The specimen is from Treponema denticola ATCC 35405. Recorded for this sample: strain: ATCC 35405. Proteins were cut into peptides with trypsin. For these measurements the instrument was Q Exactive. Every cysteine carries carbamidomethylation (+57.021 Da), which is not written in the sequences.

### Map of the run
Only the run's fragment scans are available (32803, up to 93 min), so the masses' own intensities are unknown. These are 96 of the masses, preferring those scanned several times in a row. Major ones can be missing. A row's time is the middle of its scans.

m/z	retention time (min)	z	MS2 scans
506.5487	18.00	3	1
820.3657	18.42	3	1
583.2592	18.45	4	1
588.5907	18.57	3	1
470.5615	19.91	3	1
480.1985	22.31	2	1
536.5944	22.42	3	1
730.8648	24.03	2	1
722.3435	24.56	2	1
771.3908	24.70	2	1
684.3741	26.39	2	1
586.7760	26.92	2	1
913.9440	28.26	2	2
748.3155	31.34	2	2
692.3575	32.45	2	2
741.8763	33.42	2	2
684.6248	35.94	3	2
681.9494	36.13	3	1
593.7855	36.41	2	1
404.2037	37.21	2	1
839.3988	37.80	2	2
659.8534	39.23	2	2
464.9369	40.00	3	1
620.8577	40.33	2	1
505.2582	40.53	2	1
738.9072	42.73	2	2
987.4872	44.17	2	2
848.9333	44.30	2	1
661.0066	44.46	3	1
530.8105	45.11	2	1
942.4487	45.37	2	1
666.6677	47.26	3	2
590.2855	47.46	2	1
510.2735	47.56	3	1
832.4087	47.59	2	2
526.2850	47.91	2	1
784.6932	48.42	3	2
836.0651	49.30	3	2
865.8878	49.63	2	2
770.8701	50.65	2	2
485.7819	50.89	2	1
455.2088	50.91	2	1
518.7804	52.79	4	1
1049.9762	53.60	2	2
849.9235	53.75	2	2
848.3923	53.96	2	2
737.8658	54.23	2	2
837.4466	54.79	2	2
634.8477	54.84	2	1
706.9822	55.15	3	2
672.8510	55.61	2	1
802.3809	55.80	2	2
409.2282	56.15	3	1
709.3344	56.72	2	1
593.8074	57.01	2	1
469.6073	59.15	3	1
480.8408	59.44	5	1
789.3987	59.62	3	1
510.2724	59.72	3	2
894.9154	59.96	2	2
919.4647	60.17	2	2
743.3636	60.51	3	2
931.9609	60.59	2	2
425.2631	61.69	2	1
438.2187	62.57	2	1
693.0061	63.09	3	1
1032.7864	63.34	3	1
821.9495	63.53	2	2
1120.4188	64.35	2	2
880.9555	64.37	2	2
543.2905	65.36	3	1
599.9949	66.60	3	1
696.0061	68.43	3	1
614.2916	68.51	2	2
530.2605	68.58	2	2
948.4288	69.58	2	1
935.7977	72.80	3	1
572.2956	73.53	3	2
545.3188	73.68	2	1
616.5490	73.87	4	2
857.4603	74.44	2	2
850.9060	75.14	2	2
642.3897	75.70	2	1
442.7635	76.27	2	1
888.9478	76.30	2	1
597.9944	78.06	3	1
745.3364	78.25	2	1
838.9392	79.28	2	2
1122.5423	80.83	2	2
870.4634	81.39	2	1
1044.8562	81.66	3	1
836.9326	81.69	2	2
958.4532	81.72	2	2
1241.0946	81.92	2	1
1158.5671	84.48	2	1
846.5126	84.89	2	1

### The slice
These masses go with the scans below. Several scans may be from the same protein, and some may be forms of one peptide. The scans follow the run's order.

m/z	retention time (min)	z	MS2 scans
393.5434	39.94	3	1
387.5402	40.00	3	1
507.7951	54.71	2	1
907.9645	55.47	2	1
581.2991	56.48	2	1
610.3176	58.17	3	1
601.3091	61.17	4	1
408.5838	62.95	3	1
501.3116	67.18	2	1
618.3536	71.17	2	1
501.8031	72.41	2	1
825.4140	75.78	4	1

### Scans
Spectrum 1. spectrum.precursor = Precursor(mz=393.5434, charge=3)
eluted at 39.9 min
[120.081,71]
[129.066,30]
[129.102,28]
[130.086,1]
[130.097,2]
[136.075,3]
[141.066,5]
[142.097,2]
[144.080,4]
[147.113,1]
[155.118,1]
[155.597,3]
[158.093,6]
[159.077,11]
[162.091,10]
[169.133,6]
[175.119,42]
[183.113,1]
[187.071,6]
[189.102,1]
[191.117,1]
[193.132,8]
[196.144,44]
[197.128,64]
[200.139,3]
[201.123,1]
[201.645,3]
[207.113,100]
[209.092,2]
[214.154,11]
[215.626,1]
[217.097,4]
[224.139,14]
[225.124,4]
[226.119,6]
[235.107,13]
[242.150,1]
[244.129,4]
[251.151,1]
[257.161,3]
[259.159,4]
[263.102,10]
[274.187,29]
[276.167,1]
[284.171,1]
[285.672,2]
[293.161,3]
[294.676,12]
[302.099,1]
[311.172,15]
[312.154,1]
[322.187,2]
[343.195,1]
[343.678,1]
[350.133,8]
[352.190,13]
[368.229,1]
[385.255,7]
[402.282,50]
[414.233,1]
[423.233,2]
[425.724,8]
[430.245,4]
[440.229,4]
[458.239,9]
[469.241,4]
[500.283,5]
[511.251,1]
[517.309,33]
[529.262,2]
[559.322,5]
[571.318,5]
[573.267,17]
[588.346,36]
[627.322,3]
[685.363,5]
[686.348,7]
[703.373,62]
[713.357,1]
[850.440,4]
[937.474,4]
Match: QISFDADKVR
Confidence: 99%
Peak assignments: SF-CO internal 207.113 | imm(F) 120.081 | y6 703.373 | y3 402.282 | y1 175.119 | y5 588.346 | y4 517.309 | y2 274.187 | b5-H2O 573.267 | b3-H2O 311.172 | b2-H2O 224.139 | SF internal 235.107 | y6 2+ 352.190 | y5 2+ 294.676 | DA-CO internal 159.077 | a2 214.154 | FD internal 263.102 | b4-H2O 458.239 | y3-NH3 2+ 193.132 | y7 2+ 425.724 | SFD internal 350.133 | y6-NH3 686.348 | y3-NH3 385.255 | DA internal 187.071 | y1-NH3 158.093 | y6-H2O 685.363 | y4-NH3 500.283 | y5-NH3 571.318 | DK internal 244.129 | y4 2+ 259.159 | y8 937.474 | SF-H2O internal 217.097 | y7 850.440 | b2-NH3 225.124 | y8 2+ 469.241 | y2-NH3 257.161 | y3 2+ 201.645 | y5-H2O 2+ 285.672 | IS internal 201.123 | b2 242.150 | b3-NH3 312.154 | ADKV internal 414.233 | y6-NH3 2+ 343.678 | DKV internal 343.195 | IS-H2O internal 183.113 | DAD internal 302.099

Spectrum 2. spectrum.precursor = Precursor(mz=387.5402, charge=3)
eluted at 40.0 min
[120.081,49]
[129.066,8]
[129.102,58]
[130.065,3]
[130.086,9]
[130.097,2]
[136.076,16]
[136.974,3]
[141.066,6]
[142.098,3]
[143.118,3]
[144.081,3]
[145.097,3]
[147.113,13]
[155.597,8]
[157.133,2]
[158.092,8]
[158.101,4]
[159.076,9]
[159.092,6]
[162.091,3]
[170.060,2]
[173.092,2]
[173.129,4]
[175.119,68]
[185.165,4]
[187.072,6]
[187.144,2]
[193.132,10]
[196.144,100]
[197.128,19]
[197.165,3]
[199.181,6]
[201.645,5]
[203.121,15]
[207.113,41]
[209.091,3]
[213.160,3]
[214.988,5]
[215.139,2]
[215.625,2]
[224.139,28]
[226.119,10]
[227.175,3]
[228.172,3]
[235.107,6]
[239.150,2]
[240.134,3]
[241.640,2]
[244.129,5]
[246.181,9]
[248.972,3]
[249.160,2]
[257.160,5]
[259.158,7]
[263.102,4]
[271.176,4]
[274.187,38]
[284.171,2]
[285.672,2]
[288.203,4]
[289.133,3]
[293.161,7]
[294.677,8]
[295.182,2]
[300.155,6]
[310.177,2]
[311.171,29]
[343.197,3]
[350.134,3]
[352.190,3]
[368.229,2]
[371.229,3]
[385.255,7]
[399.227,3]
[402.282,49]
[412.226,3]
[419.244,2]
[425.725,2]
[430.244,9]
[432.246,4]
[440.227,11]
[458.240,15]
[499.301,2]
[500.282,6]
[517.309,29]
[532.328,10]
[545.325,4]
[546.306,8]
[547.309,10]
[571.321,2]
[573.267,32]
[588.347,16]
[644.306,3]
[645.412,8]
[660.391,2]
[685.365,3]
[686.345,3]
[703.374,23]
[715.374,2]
Relative to scan 1, the neutral mass is about 18.01 Da lighter. Shared peaks include scan 1's y3 2+, y4, y4 2+, y5, y5 2+, y6, y6 2+ and y7 2+.
Match: QIS(-18.01)FDADKVR
Confidence: 80%
Could also be: something else (confidence 20%)
Peak assignments: y1 175.119 | imm(F) 120.081 | y3 402.282 | y2 274.187 | b5 573.267 | b3 311.171 | y4 517.309 | b2-H2O 224.139 | y6 703.374 | y5 588.347 | b4 458.240 | b4-H2O 440.227 | y3-NH3 2+ 193.132 | a4 430.244 | DA-CO internal 159.076 | y5 2+ 294.677 | y1-NH3 158.092 | y4 2+ 259.158 | b3-H2O 293.161 | y3-NH3 385.255 | y4-NH3 500.282 | FD-CO internal 235.107 | DA internal 187.072 | y3 2+ 201.645 | y2-NH3 257.160 | DK internal 244.129 | FD internal 263.102 | y6-NH3 686.345 | y6 2+ 352.190 | KV internal 228.172 | DKV internal 343.197 | y6-H2O 685.365 | b6 644.306 | y5-NH3 571.321 | y7 2+ 425.725 | y5-H2O 2+ 285.672 | y4-H2O 499.301

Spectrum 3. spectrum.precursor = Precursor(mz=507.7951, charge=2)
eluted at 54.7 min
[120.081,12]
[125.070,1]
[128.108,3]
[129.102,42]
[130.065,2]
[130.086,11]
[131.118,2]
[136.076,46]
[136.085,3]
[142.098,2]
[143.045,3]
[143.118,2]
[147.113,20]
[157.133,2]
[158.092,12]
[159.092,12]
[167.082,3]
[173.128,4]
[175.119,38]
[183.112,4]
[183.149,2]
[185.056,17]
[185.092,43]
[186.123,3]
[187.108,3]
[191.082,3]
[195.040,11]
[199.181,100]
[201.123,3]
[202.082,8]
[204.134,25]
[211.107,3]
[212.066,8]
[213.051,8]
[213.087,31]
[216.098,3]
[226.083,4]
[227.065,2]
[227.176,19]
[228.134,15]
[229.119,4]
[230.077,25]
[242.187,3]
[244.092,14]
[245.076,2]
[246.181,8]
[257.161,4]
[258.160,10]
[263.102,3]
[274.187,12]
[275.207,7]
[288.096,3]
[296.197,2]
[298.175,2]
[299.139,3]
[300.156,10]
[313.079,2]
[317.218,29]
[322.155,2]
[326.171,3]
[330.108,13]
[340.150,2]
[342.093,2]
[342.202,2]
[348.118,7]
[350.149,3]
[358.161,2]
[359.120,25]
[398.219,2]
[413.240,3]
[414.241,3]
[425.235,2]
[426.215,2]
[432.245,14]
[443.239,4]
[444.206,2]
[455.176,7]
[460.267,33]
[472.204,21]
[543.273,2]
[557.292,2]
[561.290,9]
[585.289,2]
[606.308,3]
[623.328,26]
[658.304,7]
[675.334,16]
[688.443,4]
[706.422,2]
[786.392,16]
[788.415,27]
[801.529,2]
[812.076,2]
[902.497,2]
Match: LILNEDLGK
Confidence: 99%
Peak assignments: a2 199.181 | y1-H2O 129.102 | y3 317.218 | y7 788.415 | y2 204.134 | NED internal 359.120 | LNED internal 472.204 | y1 147.113 | b2 227.176 | y6 675.334 | y4 432.245 | y1-NH3 130.086 | y5 561.290 | y6-NH3 658.304 | y2-H2O 186.123 | y2-NH3 187.108 | y5-H2O 543.273 | EDL-H2O internal 340.150 | EDL internal 358.161

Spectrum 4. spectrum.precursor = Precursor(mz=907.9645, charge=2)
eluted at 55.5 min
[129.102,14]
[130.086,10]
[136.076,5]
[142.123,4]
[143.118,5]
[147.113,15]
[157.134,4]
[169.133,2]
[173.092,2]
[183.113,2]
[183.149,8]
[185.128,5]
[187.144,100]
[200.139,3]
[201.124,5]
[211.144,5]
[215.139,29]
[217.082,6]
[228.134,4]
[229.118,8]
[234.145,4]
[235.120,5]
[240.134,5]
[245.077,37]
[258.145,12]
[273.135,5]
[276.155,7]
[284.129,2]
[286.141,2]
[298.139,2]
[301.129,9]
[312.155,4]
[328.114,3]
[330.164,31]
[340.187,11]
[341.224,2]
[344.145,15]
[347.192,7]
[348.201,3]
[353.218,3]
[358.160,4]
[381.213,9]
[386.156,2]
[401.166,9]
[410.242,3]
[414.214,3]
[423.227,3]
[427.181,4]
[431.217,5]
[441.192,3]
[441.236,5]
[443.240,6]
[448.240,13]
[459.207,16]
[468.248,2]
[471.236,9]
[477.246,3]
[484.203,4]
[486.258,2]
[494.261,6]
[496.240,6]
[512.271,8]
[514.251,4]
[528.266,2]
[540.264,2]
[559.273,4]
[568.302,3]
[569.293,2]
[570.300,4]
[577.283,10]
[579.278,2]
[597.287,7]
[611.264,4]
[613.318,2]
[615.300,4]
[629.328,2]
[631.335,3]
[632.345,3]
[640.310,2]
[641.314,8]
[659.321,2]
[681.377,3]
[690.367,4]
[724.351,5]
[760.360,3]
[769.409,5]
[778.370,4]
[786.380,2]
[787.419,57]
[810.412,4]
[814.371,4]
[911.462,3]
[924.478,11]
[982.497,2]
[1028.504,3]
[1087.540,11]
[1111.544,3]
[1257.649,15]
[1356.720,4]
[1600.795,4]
Match: TIDEVGIYHPIETAEK
Confidence: 99%
Peak assignments: a2 187.144 | y7 787.419 | DE internal 245.077 | b3 330.164 | b2 215.139 | b4 459.207 | y1 147.113 | DEV internal 344.145 | y11 1257.649 | y1-H2O 129.102 | y4 448.240 | y2-H2O 258.145 | PIE internal 340.187 | y8 924.478 | y9 1087.540 | y5 577.283 | y1-NH3 130.086 | YH internal 301.129 | DEVG internal 401.166 | GIYH internal 471.236 | PIETA internal 512.271 | PIETAE internal 641.314 | ID internal 229.118 | PI-CO internal 183.149 | y2 276.155 | y3 347.192 | b6-H2O 597.287 | DE-CO internal 217.082 | YH-CO internal 273.135 | PI internal 211.144 | y4-NH3 431.217 | y7-H2O 769.409 | HP internal 235.120 | ID-CO internal 201.124 | imm(Y) 136.076 | PIET internal 441.236 | b3-H2O 312.155 | IDE internal 358.160 | y6 690.367 | b6 615.300 | y5-H2O 559.273 | y12 1356.720 | y14 1600.795 | IYH internal 414.214 | HPIE internal 477.246 | HPI internal 348.201 | b9 1028.504 | TA internal 173.092 | y11 2+ 629.328 | EVG internal 286.141 | b5-H2O 540.264

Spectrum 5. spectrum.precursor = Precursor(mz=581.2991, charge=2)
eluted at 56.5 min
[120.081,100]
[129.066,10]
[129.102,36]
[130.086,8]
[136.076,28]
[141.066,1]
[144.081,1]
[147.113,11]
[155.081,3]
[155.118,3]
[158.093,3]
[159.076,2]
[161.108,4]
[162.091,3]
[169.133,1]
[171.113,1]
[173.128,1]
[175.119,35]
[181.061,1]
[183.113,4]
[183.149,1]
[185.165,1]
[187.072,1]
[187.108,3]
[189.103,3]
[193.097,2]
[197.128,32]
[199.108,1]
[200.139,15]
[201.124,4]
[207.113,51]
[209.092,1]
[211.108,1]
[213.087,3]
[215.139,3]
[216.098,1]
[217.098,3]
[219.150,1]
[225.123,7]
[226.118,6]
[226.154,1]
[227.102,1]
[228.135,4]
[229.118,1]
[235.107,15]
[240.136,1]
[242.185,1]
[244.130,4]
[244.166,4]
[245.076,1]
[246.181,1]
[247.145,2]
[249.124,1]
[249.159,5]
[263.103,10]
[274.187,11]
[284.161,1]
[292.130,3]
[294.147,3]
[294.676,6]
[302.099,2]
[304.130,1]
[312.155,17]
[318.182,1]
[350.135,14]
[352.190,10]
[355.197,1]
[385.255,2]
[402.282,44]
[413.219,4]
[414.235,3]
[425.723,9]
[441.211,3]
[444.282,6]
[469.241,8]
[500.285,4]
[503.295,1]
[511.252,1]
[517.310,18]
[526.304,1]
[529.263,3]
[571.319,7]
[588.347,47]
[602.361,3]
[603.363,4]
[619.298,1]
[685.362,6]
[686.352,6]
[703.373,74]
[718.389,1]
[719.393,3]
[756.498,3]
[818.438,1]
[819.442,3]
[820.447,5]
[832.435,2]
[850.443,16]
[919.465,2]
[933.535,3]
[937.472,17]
Relative to scan 1, this peptide measures about 17.02 Da lighter. The peaks in common include scan 1's y5, y5 2+, y6, y6 2+, y7, y7 2+, y8 and y8 2+. Shifted by that mass: that scan's b2 to 225.123.
Match: (-17.03)-QISFDADKVR
Confidence: 99%
Peak assignments: imm(F) 120.081 | y6 703.373 | b2-H2O 207.113 | y5 588.347 | y3 402.282 | y1 175.119 | a2 197.128 | y4 517.310 | y8 937.472 | b3 312.155 | y7 850.443 | SF internal 235.107 | SFD internal 350.135 | y2 274.187 | FD internal 263.103 | y6 2+ 352.190 | y7 2+ 425.723 | y8 2+ 469.241 | y5-NH3 571.319 | b2 225.123 | y6-H2O 685.362 | y5 2+ 294.676 | y6-NH3 686.352 | IS-H2O internal 183.113 | DK internal 244.130 | IS internal 201.124 | y4-NH3 500.285 | SF-H2O internal 217.098 | ADKV internal 414.235 | b3-H2O 294.147 | y1-NH3 158.093 | b4-H2O 441.211 | y8-H2O 919.465 | y7-H2O 832.435 | DA-CO internal 159.076 | DAD internal 302.099 | y3-NH3 385.255 | IS-CO internal 173.128 | a3 284.161 | DA internal 187.072

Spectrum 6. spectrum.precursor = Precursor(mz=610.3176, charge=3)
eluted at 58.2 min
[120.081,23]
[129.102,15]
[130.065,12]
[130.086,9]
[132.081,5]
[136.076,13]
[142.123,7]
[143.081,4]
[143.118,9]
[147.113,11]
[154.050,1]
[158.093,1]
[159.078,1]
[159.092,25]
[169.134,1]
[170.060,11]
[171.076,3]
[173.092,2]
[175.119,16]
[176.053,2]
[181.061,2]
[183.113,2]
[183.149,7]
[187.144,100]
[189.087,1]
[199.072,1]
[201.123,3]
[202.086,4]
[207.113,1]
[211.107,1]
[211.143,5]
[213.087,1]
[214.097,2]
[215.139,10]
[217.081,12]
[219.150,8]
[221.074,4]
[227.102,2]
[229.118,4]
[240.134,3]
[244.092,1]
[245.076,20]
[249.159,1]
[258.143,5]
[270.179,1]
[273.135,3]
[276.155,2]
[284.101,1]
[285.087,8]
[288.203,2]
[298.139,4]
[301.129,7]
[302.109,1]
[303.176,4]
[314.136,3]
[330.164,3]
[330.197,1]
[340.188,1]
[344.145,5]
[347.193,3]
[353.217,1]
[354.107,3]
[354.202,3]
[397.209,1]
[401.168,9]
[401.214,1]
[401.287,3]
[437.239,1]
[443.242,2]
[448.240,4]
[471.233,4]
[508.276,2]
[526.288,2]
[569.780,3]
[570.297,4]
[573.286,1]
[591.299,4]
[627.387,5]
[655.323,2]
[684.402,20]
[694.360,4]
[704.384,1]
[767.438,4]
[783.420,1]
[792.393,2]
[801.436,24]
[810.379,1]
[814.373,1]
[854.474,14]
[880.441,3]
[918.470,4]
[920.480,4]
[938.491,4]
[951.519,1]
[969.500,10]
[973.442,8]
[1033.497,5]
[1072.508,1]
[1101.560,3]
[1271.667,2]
Against scan 4, this peptide measures about 14.02 Da heavier. Recurring here: scan 4's b2, b3, y1, y2, y3 and y4. Moved by the same mass: scan 4's y5 to 591.299, y6 to 704.384, y7 to 801.436, y8 to 938.491, y9 to 1101.560.
Match: TIDEVGIYHPIE(+14.02)TAEK
Confidence: 90%
Peak assignments: a2 187.144 | y7 801.436 | y1-H2O 129.102 | imm(Y) 136.076 | y1 147.113 | b2 215.139 | y1-NH3 130.086 | DEVG internal 401.168 | y2-H2O 258.143 | DEV internal 344.145 | y5 591.299 | y8-H2O 920.480 | y4 448.240 | GIYH internal 471.233 | y8 938.491 | PIE(+14.02) internal 354.202 | y9 1101.560 | y3 347.193 | b3 330.164 | y2 276.155 | y11 1271.667 | PIE(+14.02)TA internal 526.288 | y6 704.384 | y5-H2O 573.286 | y7-H2O 783.420 | VGI internal 270.179

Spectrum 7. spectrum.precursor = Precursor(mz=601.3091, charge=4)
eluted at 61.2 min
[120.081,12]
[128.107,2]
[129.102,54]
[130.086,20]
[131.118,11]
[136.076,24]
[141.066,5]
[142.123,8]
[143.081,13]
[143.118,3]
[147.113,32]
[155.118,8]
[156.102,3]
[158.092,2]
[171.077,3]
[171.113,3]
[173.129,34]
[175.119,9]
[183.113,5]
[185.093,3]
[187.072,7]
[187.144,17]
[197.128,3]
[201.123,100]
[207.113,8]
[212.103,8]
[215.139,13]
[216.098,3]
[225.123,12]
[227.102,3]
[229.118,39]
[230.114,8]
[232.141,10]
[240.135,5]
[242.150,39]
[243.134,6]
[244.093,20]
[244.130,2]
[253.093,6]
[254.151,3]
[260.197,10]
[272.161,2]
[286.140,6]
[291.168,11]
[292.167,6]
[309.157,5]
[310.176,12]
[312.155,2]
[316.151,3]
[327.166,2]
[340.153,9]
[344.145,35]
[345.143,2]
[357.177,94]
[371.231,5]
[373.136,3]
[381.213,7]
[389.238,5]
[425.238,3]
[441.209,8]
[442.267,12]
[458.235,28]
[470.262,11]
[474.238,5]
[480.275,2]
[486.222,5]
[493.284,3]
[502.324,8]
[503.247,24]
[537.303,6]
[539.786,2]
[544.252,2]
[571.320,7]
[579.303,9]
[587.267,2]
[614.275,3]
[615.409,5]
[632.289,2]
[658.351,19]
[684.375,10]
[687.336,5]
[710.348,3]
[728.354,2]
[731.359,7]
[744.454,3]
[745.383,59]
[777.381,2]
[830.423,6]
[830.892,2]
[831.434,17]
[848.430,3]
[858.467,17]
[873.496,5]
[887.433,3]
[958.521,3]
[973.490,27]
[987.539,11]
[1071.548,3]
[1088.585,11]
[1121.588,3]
Match: no confident match

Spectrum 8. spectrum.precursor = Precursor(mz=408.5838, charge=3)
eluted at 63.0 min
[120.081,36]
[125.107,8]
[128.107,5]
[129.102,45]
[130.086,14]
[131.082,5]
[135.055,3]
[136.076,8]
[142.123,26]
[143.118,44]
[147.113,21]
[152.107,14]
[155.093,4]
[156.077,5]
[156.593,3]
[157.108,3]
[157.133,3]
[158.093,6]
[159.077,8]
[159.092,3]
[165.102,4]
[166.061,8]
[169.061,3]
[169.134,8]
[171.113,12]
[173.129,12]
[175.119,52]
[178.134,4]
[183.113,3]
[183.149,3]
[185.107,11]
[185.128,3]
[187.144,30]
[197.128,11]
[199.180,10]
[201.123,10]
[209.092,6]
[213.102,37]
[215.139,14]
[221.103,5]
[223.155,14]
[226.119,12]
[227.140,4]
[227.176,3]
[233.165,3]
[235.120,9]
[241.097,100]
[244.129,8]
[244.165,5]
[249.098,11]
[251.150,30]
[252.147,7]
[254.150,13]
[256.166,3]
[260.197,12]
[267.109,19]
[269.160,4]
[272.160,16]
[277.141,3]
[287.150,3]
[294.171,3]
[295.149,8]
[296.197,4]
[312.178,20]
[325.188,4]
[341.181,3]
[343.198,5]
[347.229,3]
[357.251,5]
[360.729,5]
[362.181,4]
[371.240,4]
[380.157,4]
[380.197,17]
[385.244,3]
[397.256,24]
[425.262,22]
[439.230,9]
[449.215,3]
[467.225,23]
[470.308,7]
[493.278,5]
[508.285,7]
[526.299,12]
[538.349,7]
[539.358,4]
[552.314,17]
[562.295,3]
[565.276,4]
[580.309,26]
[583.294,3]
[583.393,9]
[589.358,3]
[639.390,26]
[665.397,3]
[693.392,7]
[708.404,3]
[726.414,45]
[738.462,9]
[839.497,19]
Match: LTGIISLEHLK
Confidence: 99%
Peak assignments: y1-H2O 129.102 | y6 726.414 | a2 187.144 | y3 397.256 | SLEH internal 467.225 | y1 147.113 | y7 839.497 | b3 272.160 | b2 215.139 | y1-NH3 130.086 | b3-H2O 254.150 | y2 260.197 | y4 526.299 | b2-H2O 197.128 | y4-H2O 508.285 | a4 357.251 | a3 244.165 | LEHL internal 493.278 | y6-H2O 708.404 | b4 385.244

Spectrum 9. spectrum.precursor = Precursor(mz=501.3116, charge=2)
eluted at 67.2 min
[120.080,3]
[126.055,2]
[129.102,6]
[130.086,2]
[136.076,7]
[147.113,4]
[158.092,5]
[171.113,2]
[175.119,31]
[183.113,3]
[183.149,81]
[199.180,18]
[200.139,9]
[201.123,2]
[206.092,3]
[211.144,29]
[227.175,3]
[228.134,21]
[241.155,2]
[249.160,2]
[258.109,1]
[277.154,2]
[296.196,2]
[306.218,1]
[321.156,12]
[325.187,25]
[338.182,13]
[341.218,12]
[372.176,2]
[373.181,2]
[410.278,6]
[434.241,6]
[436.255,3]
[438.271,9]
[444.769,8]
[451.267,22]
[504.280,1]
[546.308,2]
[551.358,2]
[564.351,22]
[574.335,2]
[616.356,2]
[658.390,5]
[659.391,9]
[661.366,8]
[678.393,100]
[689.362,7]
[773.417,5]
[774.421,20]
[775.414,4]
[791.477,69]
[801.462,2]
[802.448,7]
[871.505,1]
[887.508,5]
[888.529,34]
Match: IPLNIIYR
Confidence: 99%
Peak assignments: y5 678.393 | a2 183.149 | y6 791.477 | y7 888.529 | y1 175.119 | b2 211.144 | PLN internal 325.187 | y4 564.351 | y3 451.267 | LN internal 228.134 | II-CO internal 199.180 | y2 338.182 | y2-NH3 321.156 | LNI internal 341.218 | LN-CO internal 200.139 | b4 438.271 | y5-NH3 661.366 | y7 2+ 444.769 | imm(Y) 136.076 | a4 410.278 | y3-NH3 434.241 | y1-NH3 158.092 | II internal 227.175 | y7-NH3 2+ 436.255 | IY internal 277.154 | IY-CO internal 249.160 | b5 551.358 | b3-H2O 306.218 | y7-NH3 871.505 | NIIY internal 504.280

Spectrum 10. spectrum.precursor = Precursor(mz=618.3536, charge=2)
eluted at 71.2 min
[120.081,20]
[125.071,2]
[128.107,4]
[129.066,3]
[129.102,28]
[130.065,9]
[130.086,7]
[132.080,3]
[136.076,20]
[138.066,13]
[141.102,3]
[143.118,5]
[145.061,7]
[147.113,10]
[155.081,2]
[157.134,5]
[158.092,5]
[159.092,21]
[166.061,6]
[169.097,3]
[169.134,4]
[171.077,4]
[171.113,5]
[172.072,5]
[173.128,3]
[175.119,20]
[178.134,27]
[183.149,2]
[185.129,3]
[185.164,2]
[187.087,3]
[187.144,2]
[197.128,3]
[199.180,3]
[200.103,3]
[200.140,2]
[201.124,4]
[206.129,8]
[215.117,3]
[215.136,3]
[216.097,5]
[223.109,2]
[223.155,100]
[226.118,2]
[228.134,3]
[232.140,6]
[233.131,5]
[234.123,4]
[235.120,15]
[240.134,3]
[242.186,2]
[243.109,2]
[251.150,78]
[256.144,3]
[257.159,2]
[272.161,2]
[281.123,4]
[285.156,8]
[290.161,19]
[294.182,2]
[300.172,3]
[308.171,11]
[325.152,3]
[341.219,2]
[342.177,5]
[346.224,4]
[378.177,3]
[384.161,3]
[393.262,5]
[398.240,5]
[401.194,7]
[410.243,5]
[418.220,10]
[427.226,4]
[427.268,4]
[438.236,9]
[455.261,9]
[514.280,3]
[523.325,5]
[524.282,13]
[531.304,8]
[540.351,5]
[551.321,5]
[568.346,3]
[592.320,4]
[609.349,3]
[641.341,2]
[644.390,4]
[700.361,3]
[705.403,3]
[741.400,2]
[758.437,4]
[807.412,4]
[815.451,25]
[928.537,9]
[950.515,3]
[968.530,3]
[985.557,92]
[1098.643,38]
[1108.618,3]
Match: HLGIGNIIWGR
Confidence: 99%
Peak assignments: a2 223.155 | y9 985.557 | b2 251.150 | y10 1098.643 | y7 815.451 | imm(W) 159.092 | y1 175.119 | b3-H2O 290.161 | b3 308.171 | y3 418.220 | y8 928.537 | y4 531.304 | IGN internal 285.156 | y3-NH3 401.194 | y2 232.140 | GIGN internal 342.177 | LG internal 171.113 | GN internal 172.072 | y1-NH3 158.092 | LG-CO internal 143.118 | IGNI internal 398.240 | y5 644.390 | b6 592.320 | y6 758.437 | IW internal 300.172 | y9-NH3 968.530 | NI internal 228.134 | y4-NH3 514.280 | b7 705.403 | prec-H2O 2+ 609.349 | NI-CO internal 200.140 | y6-NH3 741.400 | NII internal 341.219

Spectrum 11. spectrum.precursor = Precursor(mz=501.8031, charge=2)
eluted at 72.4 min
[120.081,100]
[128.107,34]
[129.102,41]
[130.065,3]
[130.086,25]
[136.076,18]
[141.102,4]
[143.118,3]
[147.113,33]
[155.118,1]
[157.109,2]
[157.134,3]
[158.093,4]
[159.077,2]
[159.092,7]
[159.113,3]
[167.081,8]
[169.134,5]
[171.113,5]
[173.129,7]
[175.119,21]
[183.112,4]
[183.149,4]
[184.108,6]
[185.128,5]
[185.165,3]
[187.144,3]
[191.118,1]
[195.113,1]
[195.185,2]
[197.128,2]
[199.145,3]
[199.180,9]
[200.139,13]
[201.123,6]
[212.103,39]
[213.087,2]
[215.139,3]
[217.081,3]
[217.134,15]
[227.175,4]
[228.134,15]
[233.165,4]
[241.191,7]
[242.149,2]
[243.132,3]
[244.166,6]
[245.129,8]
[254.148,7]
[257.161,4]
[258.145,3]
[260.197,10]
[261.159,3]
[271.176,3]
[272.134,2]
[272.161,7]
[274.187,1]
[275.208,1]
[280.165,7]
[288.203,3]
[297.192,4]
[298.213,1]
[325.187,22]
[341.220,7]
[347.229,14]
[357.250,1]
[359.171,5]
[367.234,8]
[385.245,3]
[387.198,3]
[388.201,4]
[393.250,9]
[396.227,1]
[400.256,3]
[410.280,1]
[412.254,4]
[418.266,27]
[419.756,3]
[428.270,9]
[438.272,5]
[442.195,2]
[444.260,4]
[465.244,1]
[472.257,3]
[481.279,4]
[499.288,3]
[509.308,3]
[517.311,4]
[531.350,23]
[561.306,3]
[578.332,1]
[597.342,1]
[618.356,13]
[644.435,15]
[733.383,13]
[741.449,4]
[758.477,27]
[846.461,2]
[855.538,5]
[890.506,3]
Match: FPNIIASIK
Confidence: 99%
Peak assignments: imm(F) 120.081 | y1-H2O 129.102 | PN internal 212.103 | y1 147.113 | y4 418.266 | y7 758.477 | y1-NH3 130.086 | y5 531.350 | PNI internal 325.187 | y6 644.435 | NI internal 228.134 | a2 217.134 | y3 347.229 | NI-CO internal 200.139 | y2 260.197 | y8 2+ 428.270 | II-CO internal 199.180 | b2 245.129 | IAS-H2O internal 254.148 | NII internal 341.220 | IAS internal 272.161 | PN-CO internal 184.108 | y4-NH3 2+ 201.123 | y8 855.538 | IA internal 185.128 | b3 359.171 | PNII internal 438.272 | a4 444.260 | II internal 227.175 | NIIA internal 412.254 | y7-NH3 741.449 | y4-H2O 400.256 | b4 472.257 | PNIIA internal 509.308 | y8-NH3 2+ 419.756 | IA-CO internal 157.134 | IIAS internal 385.245 | AS internal 159.077 | IIA internal 298.213

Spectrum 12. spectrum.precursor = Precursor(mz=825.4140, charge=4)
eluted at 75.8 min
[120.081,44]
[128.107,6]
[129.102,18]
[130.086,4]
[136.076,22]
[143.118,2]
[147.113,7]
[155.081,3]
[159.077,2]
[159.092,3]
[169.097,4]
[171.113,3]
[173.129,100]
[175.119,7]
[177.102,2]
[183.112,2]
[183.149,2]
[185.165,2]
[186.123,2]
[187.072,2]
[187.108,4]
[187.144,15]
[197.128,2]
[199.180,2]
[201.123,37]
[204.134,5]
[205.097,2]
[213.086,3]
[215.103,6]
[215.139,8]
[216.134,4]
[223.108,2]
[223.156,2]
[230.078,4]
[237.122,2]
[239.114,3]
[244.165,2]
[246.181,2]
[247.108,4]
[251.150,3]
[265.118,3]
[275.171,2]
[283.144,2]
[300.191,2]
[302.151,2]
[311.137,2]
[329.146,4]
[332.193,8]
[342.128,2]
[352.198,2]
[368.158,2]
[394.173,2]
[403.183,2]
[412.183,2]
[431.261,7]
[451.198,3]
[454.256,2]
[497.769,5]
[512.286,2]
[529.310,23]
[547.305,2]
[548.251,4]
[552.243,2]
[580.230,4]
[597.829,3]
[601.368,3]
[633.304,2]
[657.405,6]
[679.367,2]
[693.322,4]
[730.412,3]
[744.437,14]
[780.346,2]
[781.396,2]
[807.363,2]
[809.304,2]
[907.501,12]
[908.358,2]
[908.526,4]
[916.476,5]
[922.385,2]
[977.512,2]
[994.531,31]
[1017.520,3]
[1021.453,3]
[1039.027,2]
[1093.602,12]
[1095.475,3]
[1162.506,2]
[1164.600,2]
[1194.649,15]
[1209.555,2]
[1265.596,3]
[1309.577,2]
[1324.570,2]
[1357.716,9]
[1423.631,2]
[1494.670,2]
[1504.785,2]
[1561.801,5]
Match: SIVDNPDETHISISDIGFYTVSYSKPSGIR isolated at M+1
Confidence: 85%
Could also be: something else (confidence 15%)
Peak assignments: a2 173.129 | imm(F) 120.081 | b2 201.123 | y9 994.531 | y5 529.310 | imm(Y) 136.076 | y11 1194.649 | y7 744.437 | y10 1093.602 | y8 907.501 | y12 1357.716 | y1 175.119 | y6 657.405 | VD internal 215.103 | y14 1561.801 | y9 2+ 497.769 | PDETHI internal 693.322 | VDN internal 329.146 | VS internal 187.108 | SK internal 216.134 | DN internal 230.078 | VS-H2O internal 169.097 | YT-H2O internal 247.108 | YT internal 265.118 | y11 2+ 597.829 | TH internal 239.114 | HI internal 251.150 | IG internal 171.113 | PD internal 213.086 | PDE internal 342.128 | ETH internal 368.158 | y12 2+ 679.367 | FY-CO internal 283.144 | IG-CO internal 143.118 | y5-NH3 512.286 | y10 2+ 547.305 | y9-NH3 977.512 | b2-H2O 183.112 | FY internal 311.137 | GF-CO internal 177.102 | YT-CO internal 237.122 | THI internal 352.198 | HI-CO internal 223.156 | y13 1504.785 | SISD internal 403.183 | b3 300.191 | GF internal 205.097 | y19 2+ 1039.027 | y8 2+ 454.256

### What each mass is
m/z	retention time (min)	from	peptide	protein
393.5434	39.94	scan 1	QISFDADKVR	rpsP
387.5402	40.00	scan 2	QIS(-18.01)FDADKVR (uncertain)	rpsP, if the peptide is right
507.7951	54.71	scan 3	LILNEDLGK	Uncharacterized protein (Q73ML9)
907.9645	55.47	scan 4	TIDEVGIYHPIETAEK	rpsP
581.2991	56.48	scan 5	(-17.03)-QISFDADKVR	rpsP
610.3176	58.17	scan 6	TIDEVGIYHPIE(+14.02)TAEK	rpsP
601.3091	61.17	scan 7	unknown	-
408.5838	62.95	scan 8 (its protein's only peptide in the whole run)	LTGIISLEHLK	Sodium/hydrogen exchanger family protein (Q73MU5) (rests on one peptide)
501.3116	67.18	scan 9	IPLNIIYR	Uncharacterized protein (Q73ML9)
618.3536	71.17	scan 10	HLGIGNIIWGR	Uncharacterized protein (Q73ML9)
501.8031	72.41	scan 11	FPNIIASIK	Uncharacterized protein (Q73ML9)
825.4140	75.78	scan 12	SIVDNPDETHISISDIGFYTVSYSKPSGIR isolated at M+1	Uncharacterized protein (Q73ML9)

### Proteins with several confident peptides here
- Scans 1, 4, 5 and 6: 2 peptides of Small ribosomal subunit protein bS16 (rpsP, P62239). These scans cover residues 32-57 of its 81 residues. Scan 2 may belong here too.
- Scans 3, 9, 10, 11 and 12: 5 peptides of Uncharacterized protein (TDE_1489, Q73ML9). These scans cover residues 49-57, 68-78, 159-167 and 174-211 of its 280 residues.